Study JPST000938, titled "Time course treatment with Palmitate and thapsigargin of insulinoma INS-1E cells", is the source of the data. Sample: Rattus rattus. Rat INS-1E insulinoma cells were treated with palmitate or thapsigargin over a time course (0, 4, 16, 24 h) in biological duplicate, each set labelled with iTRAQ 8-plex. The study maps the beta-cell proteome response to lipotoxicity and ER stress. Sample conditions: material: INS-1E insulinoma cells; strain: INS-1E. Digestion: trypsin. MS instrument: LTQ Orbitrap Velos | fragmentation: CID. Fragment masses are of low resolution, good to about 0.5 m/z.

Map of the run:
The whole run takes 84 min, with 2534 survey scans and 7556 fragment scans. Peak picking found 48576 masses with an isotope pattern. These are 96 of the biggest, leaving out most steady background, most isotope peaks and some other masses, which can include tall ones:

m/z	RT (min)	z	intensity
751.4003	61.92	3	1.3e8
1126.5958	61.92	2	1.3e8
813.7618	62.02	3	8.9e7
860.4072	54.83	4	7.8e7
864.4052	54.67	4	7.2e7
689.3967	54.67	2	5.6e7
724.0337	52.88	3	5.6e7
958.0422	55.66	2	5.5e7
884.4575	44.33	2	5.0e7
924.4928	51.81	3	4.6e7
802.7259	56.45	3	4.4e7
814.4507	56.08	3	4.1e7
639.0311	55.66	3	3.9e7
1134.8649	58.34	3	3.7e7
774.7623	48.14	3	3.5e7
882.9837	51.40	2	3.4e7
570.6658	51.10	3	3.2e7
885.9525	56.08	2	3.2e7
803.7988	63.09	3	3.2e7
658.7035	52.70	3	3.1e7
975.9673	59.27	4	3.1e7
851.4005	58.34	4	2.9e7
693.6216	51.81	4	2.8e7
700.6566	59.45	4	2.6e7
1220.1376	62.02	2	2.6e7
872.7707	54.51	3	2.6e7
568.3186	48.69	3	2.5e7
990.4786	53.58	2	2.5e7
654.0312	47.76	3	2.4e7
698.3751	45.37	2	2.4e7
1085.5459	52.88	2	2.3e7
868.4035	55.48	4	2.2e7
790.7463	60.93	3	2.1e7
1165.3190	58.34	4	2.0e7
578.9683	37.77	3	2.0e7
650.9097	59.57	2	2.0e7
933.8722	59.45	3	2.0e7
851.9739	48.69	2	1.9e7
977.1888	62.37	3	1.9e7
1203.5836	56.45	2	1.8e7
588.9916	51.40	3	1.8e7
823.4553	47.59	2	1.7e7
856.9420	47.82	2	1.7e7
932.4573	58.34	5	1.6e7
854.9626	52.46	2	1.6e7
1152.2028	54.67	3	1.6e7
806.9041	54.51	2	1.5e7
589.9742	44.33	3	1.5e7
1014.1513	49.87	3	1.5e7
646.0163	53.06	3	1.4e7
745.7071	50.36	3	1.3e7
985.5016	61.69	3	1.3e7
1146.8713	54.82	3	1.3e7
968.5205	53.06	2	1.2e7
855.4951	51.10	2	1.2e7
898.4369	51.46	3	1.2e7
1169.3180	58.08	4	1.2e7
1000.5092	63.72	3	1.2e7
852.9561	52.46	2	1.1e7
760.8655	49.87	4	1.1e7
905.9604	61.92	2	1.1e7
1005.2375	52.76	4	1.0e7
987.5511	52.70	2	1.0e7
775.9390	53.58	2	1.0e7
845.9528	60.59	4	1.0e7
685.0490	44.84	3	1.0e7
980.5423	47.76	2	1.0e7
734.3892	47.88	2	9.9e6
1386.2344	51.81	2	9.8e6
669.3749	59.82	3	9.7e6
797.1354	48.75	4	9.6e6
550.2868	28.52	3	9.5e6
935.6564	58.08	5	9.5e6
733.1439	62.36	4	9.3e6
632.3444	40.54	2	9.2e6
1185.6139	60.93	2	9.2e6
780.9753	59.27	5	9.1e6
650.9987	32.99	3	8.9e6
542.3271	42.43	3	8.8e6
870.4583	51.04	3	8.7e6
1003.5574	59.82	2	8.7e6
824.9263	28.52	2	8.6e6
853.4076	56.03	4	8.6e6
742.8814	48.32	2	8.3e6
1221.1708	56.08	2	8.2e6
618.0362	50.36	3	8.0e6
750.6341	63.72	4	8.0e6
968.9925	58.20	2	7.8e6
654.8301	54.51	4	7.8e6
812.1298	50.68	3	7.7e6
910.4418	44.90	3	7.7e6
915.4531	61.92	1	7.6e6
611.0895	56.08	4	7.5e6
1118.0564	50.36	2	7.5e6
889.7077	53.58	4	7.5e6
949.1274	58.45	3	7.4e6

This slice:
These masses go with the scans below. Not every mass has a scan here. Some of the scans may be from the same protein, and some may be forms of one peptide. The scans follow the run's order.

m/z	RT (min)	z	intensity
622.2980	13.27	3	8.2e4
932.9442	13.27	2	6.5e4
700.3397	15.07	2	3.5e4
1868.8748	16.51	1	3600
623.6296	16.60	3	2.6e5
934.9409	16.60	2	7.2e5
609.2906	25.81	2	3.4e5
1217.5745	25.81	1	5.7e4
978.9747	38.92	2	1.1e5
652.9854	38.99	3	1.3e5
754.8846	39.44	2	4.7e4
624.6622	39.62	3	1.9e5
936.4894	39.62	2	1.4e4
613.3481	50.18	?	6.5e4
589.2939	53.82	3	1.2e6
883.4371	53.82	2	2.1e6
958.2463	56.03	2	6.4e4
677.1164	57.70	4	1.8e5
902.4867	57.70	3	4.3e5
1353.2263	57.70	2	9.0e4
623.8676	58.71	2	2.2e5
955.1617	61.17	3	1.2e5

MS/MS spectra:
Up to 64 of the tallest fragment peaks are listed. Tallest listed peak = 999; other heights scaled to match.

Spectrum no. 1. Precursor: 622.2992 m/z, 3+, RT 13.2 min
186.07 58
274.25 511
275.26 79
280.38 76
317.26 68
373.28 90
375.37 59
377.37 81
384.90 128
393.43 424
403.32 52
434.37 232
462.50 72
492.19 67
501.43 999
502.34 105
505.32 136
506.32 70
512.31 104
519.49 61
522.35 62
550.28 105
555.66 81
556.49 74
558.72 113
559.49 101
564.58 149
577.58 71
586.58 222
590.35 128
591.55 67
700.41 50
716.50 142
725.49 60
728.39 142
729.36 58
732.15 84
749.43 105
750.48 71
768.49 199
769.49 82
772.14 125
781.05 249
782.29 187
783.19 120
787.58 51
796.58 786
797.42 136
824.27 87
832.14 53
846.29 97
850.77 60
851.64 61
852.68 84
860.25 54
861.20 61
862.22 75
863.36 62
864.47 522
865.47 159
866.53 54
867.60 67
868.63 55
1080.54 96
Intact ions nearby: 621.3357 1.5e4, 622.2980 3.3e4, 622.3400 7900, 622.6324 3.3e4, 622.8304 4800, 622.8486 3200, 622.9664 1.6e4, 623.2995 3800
Possible identities:
* (itraq8)-EADEDSEPEREVR (confidence 99%)
Source protein: Ubiquitin carboxyl-terminal hydrolase 39 (Usp39, A6IAA2, Rattus norvegicus)
Ions assigned: y2 at 274.25, y4^2 at 280.38, y9^3 at 373.28, y6^2 at 393.43, y3 at 403.32, b1 at 434.37, y8^2 at 501.43, b2 at 505.32, y9^2 at 558.72, y12^2 at 716.50, b10^2 at 732.15, b4 at 749.43, y6-NH3 at 768.49, y6-NH3 M+1 at 769.49, b11^2 at 796.58, b5 at 864.47, b5 M+1 at 865.47, b7 at 1080.54

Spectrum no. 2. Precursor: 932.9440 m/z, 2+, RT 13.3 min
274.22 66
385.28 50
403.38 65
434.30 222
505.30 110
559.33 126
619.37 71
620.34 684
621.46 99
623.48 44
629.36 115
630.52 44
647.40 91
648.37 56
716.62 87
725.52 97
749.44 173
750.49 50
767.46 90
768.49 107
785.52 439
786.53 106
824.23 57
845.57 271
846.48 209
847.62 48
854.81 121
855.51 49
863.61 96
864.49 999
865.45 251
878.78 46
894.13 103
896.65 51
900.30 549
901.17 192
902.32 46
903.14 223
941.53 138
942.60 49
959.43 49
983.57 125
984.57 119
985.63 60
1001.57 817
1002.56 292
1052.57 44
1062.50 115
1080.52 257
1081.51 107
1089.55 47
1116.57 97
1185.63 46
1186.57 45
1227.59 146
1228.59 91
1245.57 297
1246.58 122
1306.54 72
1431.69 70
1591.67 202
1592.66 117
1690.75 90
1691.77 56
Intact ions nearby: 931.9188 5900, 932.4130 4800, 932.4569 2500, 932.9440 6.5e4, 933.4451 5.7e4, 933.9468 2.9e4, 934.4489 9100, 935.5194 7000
Same neutral mass as scan 1, in a different charge state and at about the same time. The peaks in common include scan 1's b1, b2, b4, b5, b7, y2, y3 and y12^2.
Possible identities:
* (itraq8)-EADEDSEPEREVR (confidence 99%)
Source protein: Ubiquitin carboxyl-terminal hydrolase 39 (Usp39, A6IAA2, Rattus norvegicus)
Ions assigned: y2 at 274.22, y3-H2O at 385.28, y3 at 403.38, b1 at 434.30, b2 at 505.30, y4 at 559.33, b3 at 620.34, b3 M+1 at 621.46, y10^2 at 623.48, y12^2 at 716.62, b4 at 749.44, b4 M+1 at 750.49, y6-H2O at 767.46, y6-NH3 at 768.49, y6 at 785.52, y6 M+1 at 786.53, b5 at 864.49, b5 M+1 at 865.45, y7-H2O at 896.65, y8-H2O at 983.57, y8 at 1001.57, y8 M+1 at 1002.56, a7 at 1052.57, b7-H2O at 1062.50, b7 at 1080.52, b7 M+1 at 1081.51, y9 at 1116.57, y10-H2O at 1227.59, y10 at 1245.57, y10 M+1 at 1246.58, b9 at 1306.54, y12 at 1431.69, b11 at 1591.67, b11 M+1 at 1592.66, b12 at 1690.75, b12 M+1 at 1691.77

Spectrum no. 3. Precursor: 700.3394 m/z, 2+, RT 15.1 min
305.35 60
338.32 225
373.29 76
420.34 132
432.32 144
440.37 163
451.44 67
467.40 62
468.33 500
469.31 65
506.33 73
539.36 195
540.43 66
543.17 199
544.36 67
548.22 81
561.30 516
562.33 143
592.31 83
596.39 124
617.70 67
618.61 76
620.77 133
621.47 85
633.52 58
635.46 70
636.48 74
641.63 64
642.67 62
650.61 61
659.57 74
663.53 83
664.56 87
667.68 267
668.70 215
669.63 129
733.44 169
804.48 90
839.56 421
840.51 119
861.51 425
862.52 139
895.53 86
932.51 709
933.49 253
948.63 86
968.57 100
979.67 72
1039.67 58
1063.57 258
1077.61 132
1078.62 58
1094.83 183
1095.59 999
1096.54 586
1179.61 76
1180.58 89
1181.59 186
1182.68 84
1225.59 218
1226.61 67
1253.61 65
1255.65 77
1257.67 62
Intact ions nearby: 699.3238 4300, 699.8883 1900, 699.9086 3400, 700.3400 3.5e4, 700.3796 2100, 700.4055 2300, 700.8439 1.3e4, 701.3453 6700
Possible identities:
* (itraq8)-YAGAGDEAADR (confidence 99%)
Source protein: DiGeorge syndrome critical region gene 6 (Dgcr6, A0A8I6AQQ6, Rattus norvegicus)
Ions assigned: y4 at 432.32, a1 at 440.37, b1 at 468.33, b1 M+1 at 469.31, b2 at 539.36, b2 M+1 at 540.43, y5 at 561.30, y5 M+1 at 562.33, b3 at 596.39, y7 at 733.44, y8 at 804.48, b6 at 839.56, b6 M+1 at 840.51, y9 at 861.51, y9 M+1 at 862.52, y10 at 932.51, y10 M+1 at 933.49, b7 at 968.57, b8 at 1039.67, b10 at 1225.59, b10 M+1 at 1226.61

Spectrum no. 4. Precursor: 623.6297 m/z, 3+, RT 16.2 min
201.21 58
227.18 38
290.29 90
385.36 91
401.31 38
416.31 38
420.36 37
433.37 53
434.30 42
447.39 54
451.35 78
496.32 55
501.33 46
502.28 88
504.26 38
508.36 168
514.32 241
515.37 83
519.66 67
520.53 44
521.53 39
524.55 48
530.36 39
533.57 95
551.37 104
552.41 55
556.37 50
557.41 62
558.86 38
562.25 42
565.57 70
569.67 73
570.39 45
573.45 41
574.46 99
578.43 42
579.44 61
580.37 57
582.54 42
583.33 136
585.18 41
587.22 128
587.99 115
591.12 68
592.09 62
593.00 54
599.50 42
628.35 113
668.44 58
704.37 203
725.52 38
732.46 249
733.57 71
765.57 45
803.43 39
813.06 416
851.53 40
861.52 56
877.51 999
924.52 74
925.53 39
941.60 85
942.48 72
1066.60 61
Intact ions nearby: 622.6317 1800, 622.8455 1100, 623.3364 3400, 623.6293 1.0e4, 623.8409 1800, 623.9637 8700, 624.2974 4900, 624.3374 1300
Possible identities:
* (itraq8)-SASSGAEGDVSSEREP (confidence 99%)
Source protein: D-aminoacyl-tRNA deacylase (Dtd1, B0K014, Rattus norvegicus)
Ions assigned: y2-H2O at 227.18, y3 at 401.31, y4 at 530.36, b9^2 at 533.57, b10-H2O^2 at 574.46, b10^2 at 583.33, y6 at 704.37, b6 at 765.57, y7 at 803.43, b14^2 at 813.06, b15^2 at 877.51, b9 at 1066.60

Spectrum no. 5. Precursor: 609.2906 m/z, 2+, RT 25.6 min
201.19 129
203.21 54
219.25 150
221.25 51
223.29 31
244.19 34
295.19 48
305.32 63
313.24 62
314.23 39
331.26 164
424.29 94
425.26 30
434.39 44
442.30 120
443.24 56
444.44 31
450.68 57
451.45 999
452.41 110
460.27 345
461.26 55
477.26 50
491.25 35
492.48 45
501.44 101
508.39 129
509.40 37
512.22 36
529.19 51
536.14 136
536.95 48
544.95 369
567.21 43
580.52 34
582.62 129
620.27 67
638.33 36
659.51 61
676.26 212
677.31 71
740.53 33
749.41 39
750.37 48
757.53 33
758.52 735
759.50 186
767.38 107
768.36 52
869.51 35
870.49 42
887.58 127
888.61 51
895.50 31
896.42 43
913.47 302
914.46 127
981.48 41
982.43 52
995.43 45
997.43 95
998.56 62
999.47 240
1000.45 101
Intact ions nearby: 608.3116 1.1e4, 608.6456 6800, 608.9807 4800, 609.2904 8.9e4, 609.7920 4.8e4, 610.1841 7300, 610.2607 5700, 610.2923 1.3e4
Possible identities:
* (ac)-SSNEC(cam)FK(itraq8) (confidence 99%)
Source protein: CCHC-type zinc finger nucleic acid binding protein (Cnbp, P62634, Rattus norvegicus)
Ions assigned: b3-H2O at 313.24, b3 at 331.26, y1-NH3 at 434.39, b4-H2O at 442.30, y1 at 451.45, y1 M+1 at 452.41, b4 at 460.27, b4 M+1 at 461.26, y5^2 at 501.44, y6^2 at 544.95, y2-H2O at 580.52, b5 at 620.27, y3-H2O at 740.53, b6-H2O at 749.41, b6-NH3 at 750.37, y3 at 758.52, y3 M+1 at 759.50, b6 at 767.38, b6 M+1 at 768.36, y4-H2O at 869.51, y4-NH3 at 870.49, y4 at 887.58, y4 M+1 at 888.61

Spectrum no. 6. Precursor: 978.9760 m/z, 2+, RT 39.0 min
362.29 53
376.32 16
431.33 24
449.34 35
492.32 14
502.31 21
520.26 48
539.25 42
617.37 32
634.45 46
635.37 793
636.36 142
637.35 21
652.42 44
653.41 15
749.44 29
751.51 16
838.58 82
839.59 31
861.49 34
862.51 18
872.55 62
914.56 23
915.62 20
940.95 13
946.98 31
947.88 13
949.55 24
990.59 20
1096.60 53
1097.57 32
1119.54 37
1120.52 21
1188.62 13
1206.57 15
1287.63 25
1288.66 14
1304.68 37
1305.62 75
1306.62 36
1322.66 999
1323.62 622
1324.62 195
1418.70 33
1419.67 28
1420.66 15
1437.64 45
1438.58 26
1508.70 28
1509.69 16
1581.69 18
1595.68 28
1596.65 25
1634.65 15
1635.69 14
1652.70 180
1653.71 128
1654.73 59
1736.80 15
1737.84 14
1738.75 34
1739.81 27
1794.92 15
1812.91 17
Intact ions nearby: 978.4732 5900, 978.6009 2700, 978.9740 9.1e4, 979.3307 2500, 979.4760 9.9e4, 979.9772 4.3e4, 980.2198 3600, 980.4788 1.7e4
Possible identities:
* (itraq8)-GSADPEEESVLYSNR (confidence 99%)
Source protein: Mitochondrial import receptor subunit TOM34 (Tomm34, A0A8I6AAW4, Rattus norvegicus)
Ions assigned: b1 at 362.29, y3 at 376.32, b2-H2O at 431.33, b2 at 449.34, a3 at 492.32, b3-H2O at 502.31, b3 at 520.26, y4 at 539.25, b4-H2O at 617.37, y5-H2O at 634.45, b4 at 635.37, b4 M+1 at 636.36, y5 at 652.42, y5 M+1 at 653.41, y6 at 751.51, y7 at 838.58, y7 M+1 at 839.59, b6 at 861.49, b6 M+1 at 862.51, y8-H2O at 949.55, b7 at 990.59, y9 at 1096.60, y9 M+1 at 1097.57, b8 at 1119.54, b8 M+1 at 1120.52, b9-H2O at 1188.62, b9 at 1206.57, b10-H2O at 1287.63, y11-H2O at 1304.68, y11 at 1322.66, y11 M+1 at 1323.62, b11 at 1418.70, y12 at 1437.64, y12 M+1 at 1438.58, y13 at 1508.70, y13 M+1 at 1509.69, y14 at 1595.68, y14 M+1 at 1596.65

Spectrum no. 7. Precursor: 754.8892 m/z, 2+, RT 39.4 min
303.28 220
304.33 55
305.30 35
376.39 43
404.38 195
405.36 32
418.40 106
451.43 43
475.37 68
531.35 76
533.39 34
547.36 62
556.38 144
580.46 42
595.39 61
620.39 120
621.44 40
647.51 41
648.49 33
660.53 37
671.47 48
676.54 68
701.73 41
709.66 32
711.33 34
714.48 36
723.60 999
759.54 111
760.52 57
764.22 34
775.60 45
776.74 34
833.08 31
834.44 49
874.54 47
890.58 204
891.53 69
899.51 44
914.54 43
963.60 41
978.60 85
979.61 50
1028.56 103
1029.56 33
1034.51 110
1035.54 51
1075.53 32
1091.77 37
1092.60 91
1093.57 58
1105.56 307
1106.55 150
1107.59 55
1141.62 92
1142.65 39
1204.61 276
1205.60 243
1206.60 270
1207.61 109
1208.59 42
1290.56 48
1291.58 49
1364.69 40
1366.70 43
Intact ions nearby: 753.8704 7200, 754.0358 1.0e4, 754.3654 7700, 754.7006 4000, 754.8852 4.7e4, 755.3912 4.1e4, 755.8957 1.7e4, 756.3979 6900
Possible identities:
* (itraq8)-VAC(cam)DVEIDGAR (confidence 99%)
Source protein: Vacuolar protein sorting 13 homolog B (Vps13b, A0A8I5Y7Q0, Rattus norvegicus)
Ions assigned: y3 at 303.28, a1 at 376.39, b1 at 404.38, b1 M+1 at 405.36, y4 at 418.40, b2 at 475.37, y5 at 531.35, y6 at 660.53, y7 at 759.54, y7 M+1 at 760.52, y8 at 874.54, b6 at 978.60, b6 M+1 at 979.61, y9 at 1034.51, y9 M+1 at 1035.54, b7 at 1091.77, y10 at 1105.56, y10 M+1 at 1106.55, b8 at 1206.60, b8 M+1 at 1207.61

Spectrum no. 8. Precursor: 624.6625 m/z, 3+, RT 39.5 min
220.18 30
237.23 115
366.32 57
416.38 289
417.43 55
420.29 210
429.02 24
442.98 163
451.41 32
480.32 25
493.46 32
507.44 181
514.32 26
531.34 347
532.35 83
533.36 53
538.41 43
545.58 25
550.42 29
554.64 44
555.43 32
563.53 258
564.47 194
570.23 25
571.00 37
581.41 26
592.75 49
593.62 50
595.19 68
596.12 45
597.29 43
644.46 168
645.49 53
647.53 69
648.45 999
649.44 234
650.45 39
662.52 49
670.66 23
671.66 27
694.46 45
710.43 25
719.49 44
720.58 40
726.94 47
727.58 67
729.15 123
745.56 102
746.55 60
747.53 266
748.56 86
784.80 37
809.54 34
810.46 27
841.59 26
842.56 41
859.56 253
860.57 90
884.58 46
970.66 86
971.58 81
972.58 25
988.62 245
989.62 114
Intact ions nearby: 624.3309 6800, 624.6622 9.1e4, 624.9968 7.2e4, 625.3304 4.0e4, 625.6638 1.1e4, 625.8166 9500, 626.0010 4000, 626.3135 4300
Possible identities:
* (itraq8)-DLDVHENTIDGLAR (confidence 99%)
Source protein: Kunitz-type protease inhibitor 2 (Spint2, Q6P796, Rattus norvegicus)
Ions assigned: y4 at 416.38, y4 M+1 at 417.43, b1 at 420.29, b5^2 at 442.98, b6^2 at 507.44, y5-NH3 at 514.32, y5 at 531.34, y5 M+1 at 532.35, y10^2 at 563.53, y6 at 644.46, y6 M+1 at 645.49, b3 at 648.45, b3 M+1 at 649.44, y13^2 at 726.94, b10^2 at 729.15, y7 at 745.56, y7 M+1 at 746.55, b4 at 747.53, b4 M+1 at 748.56, y8-NH3 at 842.56, y8 at 859.56, y8 M+1 at 860.57, b5 at 884.58, y9 at 988.62, y9 M+1 at 989.62

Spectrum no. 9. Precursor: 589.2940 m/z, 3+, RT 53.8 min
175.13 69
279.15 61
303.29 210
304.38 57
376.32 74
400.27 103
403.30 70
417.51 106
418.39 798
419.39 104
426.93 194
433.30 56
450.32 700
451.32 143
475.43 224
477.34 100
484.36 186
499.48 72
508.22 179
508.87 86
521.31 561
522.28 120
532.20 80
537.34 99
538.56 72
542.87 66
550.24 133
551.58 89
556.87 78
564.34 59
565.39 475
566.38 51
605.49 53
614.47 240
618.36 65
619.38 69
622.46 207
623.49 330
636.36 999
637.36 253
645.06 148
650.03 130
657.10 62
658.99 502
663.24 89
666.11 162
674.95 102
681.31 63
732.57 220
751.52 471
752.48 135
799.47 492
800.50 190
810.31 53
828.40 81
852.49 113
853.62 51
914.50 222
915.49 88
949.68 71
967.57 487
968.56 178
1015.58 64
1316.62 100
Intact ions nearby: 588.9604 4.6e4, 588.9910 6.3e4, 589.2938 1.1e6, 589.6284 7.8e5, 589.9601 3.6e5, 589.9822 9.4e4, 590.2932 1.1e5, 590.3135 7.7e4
Possible identities:
* (itraq8)-LFGETDYDAFQR (confidence 99%)
Source protein: Pre-mRNA-splicing factor 18 (Prpf18, Q9JKB8, Rattus norvegicus)
Ions assigned: y1 at 175.13, y2 at 303.29, b4^2 at 376.32, y6^2 at 400.27, b1 at 418.39, b1 M+1 at 419.39, b5^2 at 426.93, y3-NH3 at 433.30, y3 at 450.32, y3 M+1 at 451.32, b6-H2O^2 at 475.43, b6^2 at 484.36, y8-H2O^2 at 499.48, y8^2 at 508.22, y4 at 521.31, y4 M+1 at 522.28, a2 at 537.34, b7-H2O^2 at 556.87, b2 at 565.39, b2 M+1 at 566.38, b8-H2O^2 at 614.47, y5-H2O at 618.36, y5-NH3 at 619.38, b3 at 622.46, b8^2 at 623.49, y5 at 636.36, y5 M+1 at 637.36, b9-H2O^2 at 650.03, b9^2 at 658.99, y11^2 at 674.95, b10^2 at 732.57, b4 at 751.52, b4 M+1 at 752.48, y6 at 799.47, y6 M+1 at 800.50, b5 at 852.49, b5 M+1 at 853.62, y7 at 914.50, y7 M+1 at 915.49, b6 at 967.57, b6 M+1 at 968.56, y8 at 1015.58, b9 at 1316.62

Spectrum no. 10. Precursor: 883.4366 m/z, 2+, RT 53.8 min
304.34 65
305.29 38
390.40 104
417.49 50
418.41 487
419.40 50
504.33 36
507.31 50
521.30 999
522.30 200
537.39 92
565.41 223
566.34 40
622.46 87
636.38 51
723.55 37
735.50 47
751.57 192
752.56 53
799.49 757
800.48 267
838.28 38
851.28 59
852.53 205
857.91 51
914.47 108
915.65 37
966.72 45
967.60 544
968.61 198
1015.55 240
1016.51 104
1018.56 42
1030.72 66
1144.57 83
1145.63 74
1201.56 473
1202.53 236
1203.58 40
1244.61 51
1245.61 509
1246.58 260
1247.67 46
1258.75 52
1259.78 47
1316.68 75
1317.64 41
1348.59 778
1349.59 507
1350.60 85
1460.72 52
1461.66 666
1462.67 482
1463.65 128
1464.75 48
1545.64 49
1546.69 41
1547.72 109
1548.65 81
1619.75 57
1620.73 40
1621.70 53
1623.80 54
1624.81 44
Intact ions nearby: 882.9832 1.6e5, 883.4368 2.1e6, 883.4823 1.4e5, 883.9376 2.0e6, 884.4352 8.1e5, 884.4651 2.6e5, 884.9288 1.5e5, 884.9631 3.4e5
The same neutral mass as scan 9, in a different charge state and at about the same time. The peaks in common include that scan's b5, b6, b9, y4, y5, y6, y7 and y8.
Possible identities:
* (itraq8)-LFGETDYDAFQR (confidence 99%)
Source protein: Pre-mRNA-splicing factor 18 (Prpf18, Q9JKB8, Rattus norvegicus)
Ions assigned: a1 at 390.40, b1 at 418.41, b1 M+1 at 419.40, y4-NH3 at 504.33, y4 at 521.30, y4 M+1 at 522.30, a2 at 537.39, b2 at 565.41, b2 M+1 at 566.34, b3 at 622.46, y5 at 636.38, a4 at 723.55, b4 at 751.57, b4 M+1 at 752.56, y6 at 799.49, y6 M+1 at 800.48, b5 at 852.53, y7 at 914.47, y7 M+1 at 915.65, b6 at 967.60, b6 M+1 at 968.61, y8 at 1015.55, y8 M+1 at 1016.51, y9 at 1144.57, y9 M+1 at 1145.63, y10 at 1201.56, y10 M+1 at 1202.53, b8 at 1245.61, b8 M+1 at 1246.58, b9 at 1316.68, b9 M+1 at 1317.64, y11 at 1348.59, y11 M+1 at 1349.59

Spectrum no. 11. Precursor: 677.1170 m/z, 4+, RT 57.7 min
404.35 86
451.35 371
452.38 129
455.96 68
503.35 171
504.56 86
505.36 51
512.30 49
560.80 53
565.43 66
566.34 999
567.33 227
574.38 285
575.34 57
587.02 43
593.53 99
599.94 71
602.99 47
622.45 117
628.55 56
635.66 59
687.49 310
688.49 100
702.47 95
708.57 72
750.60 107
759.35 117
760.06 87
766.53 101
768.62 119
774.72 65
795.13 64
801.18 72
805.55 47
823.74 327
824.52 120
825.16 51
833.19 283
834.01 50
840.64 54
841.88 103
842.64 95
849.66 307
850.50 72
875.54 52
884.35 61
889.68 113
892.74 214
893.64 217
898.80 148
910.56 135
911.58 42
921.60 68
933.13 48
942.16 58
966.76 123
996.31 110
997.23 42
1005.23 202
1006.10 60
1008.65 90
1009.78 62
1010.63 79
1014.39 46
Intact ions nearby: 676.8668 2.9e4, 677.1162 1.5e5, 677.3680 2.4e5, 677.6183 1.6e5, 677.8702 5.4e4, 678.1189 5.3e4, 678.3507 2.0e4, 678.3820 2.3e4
Possible identities:
* (itraq8)-VVALSM(ox)SPVDDTFISGSLDK(itraq8) (confidence 99%)
Source protein: WD repeat-containing protein 82 (Wdr82, M0R565, Rattus norvegicus)
Ions assigned: b1 at 404.35, y1 at 451.35, y1 M+1 at 452.38, b2 at 503.35, y7^2 at 512.30, y2 at 566.34, y2 M+1 at 567.33, b3 at 574.38, b3 M+1 at 575.34, b4 at 687.49, b4 M+1 at 688.49, y4 at 766.53, b12^2 at 768.62, y12^2 at 801.18, y5-H2O at 805.55, y5 at 823.74, b13-H2O^2 at 833.19, b13^2 at 841.88, y13^2 at 849.66, b14-H2O^2 at 889.68, b14^2 at 898.80, y6 at 910.56, y6 M+1 at 911.58, b6 at 921.60, b15^2 at 942.16, y15^2 at 966.76, b17-H2O^2 at 1005.23, b7 at 1008.65, b7 M+1 at 1009.78

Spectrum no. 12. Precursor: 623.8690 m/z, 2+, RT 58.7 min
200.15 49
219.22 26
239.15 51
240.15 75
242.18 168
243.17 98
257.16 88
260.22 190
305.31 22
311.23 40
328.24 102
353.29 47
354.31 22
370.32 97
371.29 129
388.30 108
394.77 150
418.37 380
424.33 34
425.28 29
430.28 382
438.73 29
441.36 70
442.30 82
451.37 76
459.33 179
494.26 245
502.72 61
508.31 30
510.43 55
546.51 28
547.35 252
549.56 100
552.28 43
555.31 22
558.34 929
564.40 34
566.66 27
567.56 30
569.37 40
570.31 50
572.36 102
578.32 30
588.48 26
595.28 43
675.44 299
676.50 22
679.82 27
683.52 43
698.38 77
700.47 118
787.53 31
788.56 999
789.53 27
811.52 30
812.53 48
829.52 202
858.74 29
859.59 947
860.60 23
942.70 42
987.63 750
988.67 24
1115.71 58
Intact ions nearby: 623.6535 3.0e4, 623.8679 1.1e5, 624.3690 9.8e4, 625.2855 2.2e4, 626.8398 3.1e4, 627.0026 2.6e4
Possible identities:
* (itraq8)-IEQIAQQL (confidence 99%)
Source protein: DNA 5'-3' helicase (Ercc2, A0A8I6AH26, Rattus norvegicus)
Ions assigned: y2-H2O at 242.18, y2 at 260.22, y3-H2O at 370.32, y3-NH3 at 371.29, y3 at 388.30, b1 at 418.37, y4-H2O at 441.36, y4-NH3 at 442.30, y4 at 459.33, b2 at 547.35, y5-NH3 at 555.31, y5 at 572.36, b3 at 675.44, b3 M+1 at 676.50, y6-NH3 at 683.52, y6 at 700.47, b4 at 788.56, b4 M+1 at 789.53, y7-H2O at 811.52, y7-NH3 at 812.53, y7 at 829.52, b5 at 859.59, b5 M+1 at 860.60, b6 at 987.63, b6 M+1 at 988.67, b7 at 1115.71

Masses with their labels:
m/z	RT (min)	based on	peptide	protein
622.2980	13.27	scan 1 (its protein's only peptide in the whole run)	(itraq8)-EADEDSEPEREVR	Usp39 (rests on one peptide)
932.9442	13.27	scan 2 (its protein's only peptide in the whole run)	(itraq8)-EADEDSEPEREVR	Usp39 (rests on one peptide)
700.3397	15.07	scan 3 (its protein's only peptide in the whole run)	(itraq8)-YAGAGDEAADR	Dgcr6 (rests on one peptide)
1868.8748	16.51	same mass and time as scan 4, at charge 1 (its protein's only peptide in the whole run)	(itraq8)-SASSGAEGDVSSEREP	Dtd1 (rests on one peptide)
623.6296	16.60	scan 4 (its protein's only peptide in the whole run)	(itraq8)-SASSGAEGDVSSEREP	Dtd1 (rests on one peptide)
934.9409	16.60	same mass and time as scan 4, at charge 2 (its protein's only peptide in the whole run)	(itraq8)-SASSGAEGDVSSEREP	Dtd1 (rests on one peptide)
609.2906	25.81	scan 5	(ac)-SSNEC(cam)FK(itraq8)	Cnbp
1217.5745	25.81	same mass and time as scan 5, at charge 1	(ac)-SSNEC(cam)FK(itraq8)	Cnbp
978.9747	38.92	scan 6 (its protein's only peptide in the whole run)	(itraq8)-GSADPEEESVLYSNR	Tomm34 (rests on one peptide)
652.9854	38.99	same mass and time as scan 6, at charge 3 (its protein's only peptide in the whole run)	(itraq8)-GSADPEEESVLYSNR	Tomm34 (rests on one peptide)
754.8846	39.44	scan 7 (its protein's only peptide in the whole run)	(itraq8)-VAC(cam)DVEIDGAR	Vps13b (rests on one peptide)
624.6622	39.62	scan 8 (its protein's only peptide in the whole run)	(itraq8)-DLDVHENTIDGLAR	Spint2 (rests on one peptide)
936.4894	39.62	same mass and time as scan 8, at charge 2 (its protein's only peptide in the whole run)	(itraq8)-DLDVHENTIDGLAR	Spint2 (rests on one peptide)
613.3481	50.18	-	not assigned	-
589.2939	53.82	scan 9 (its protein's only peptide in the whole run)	(itraq8)-LFGETDYDAFQR	Prpf18 (rests on one peptide)
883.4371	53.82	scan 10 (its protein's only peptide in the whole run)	(itraq8)-LFGETDYDAFQR	Prpf18 (rests on one peptide)
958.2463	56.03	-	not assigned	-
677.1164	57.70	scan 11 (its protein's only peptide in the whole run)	(itraq8)-VVALSM(ox)SPVDDTFISGSLDK(itraq8)	Wdr82 (rests on one peptide)
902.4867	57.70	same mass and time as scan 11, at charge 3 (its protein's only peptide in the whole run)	(itraq8)-VVALSM(ox)SPVDDTFISGSLDK(itraq8)	Wdr82 (rests on one peptide)
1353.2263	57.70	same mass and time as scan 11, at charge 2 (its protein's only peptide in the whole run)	(itraq8)-VVALSM(ox)SPVDDTFISGSLDK(itraq8)	Wdr82 (rests on one peptide)
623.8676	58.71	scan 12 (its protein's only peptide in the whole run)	(itraq8)-IEQIAQQL	Ercc2 (rests on one peptide)
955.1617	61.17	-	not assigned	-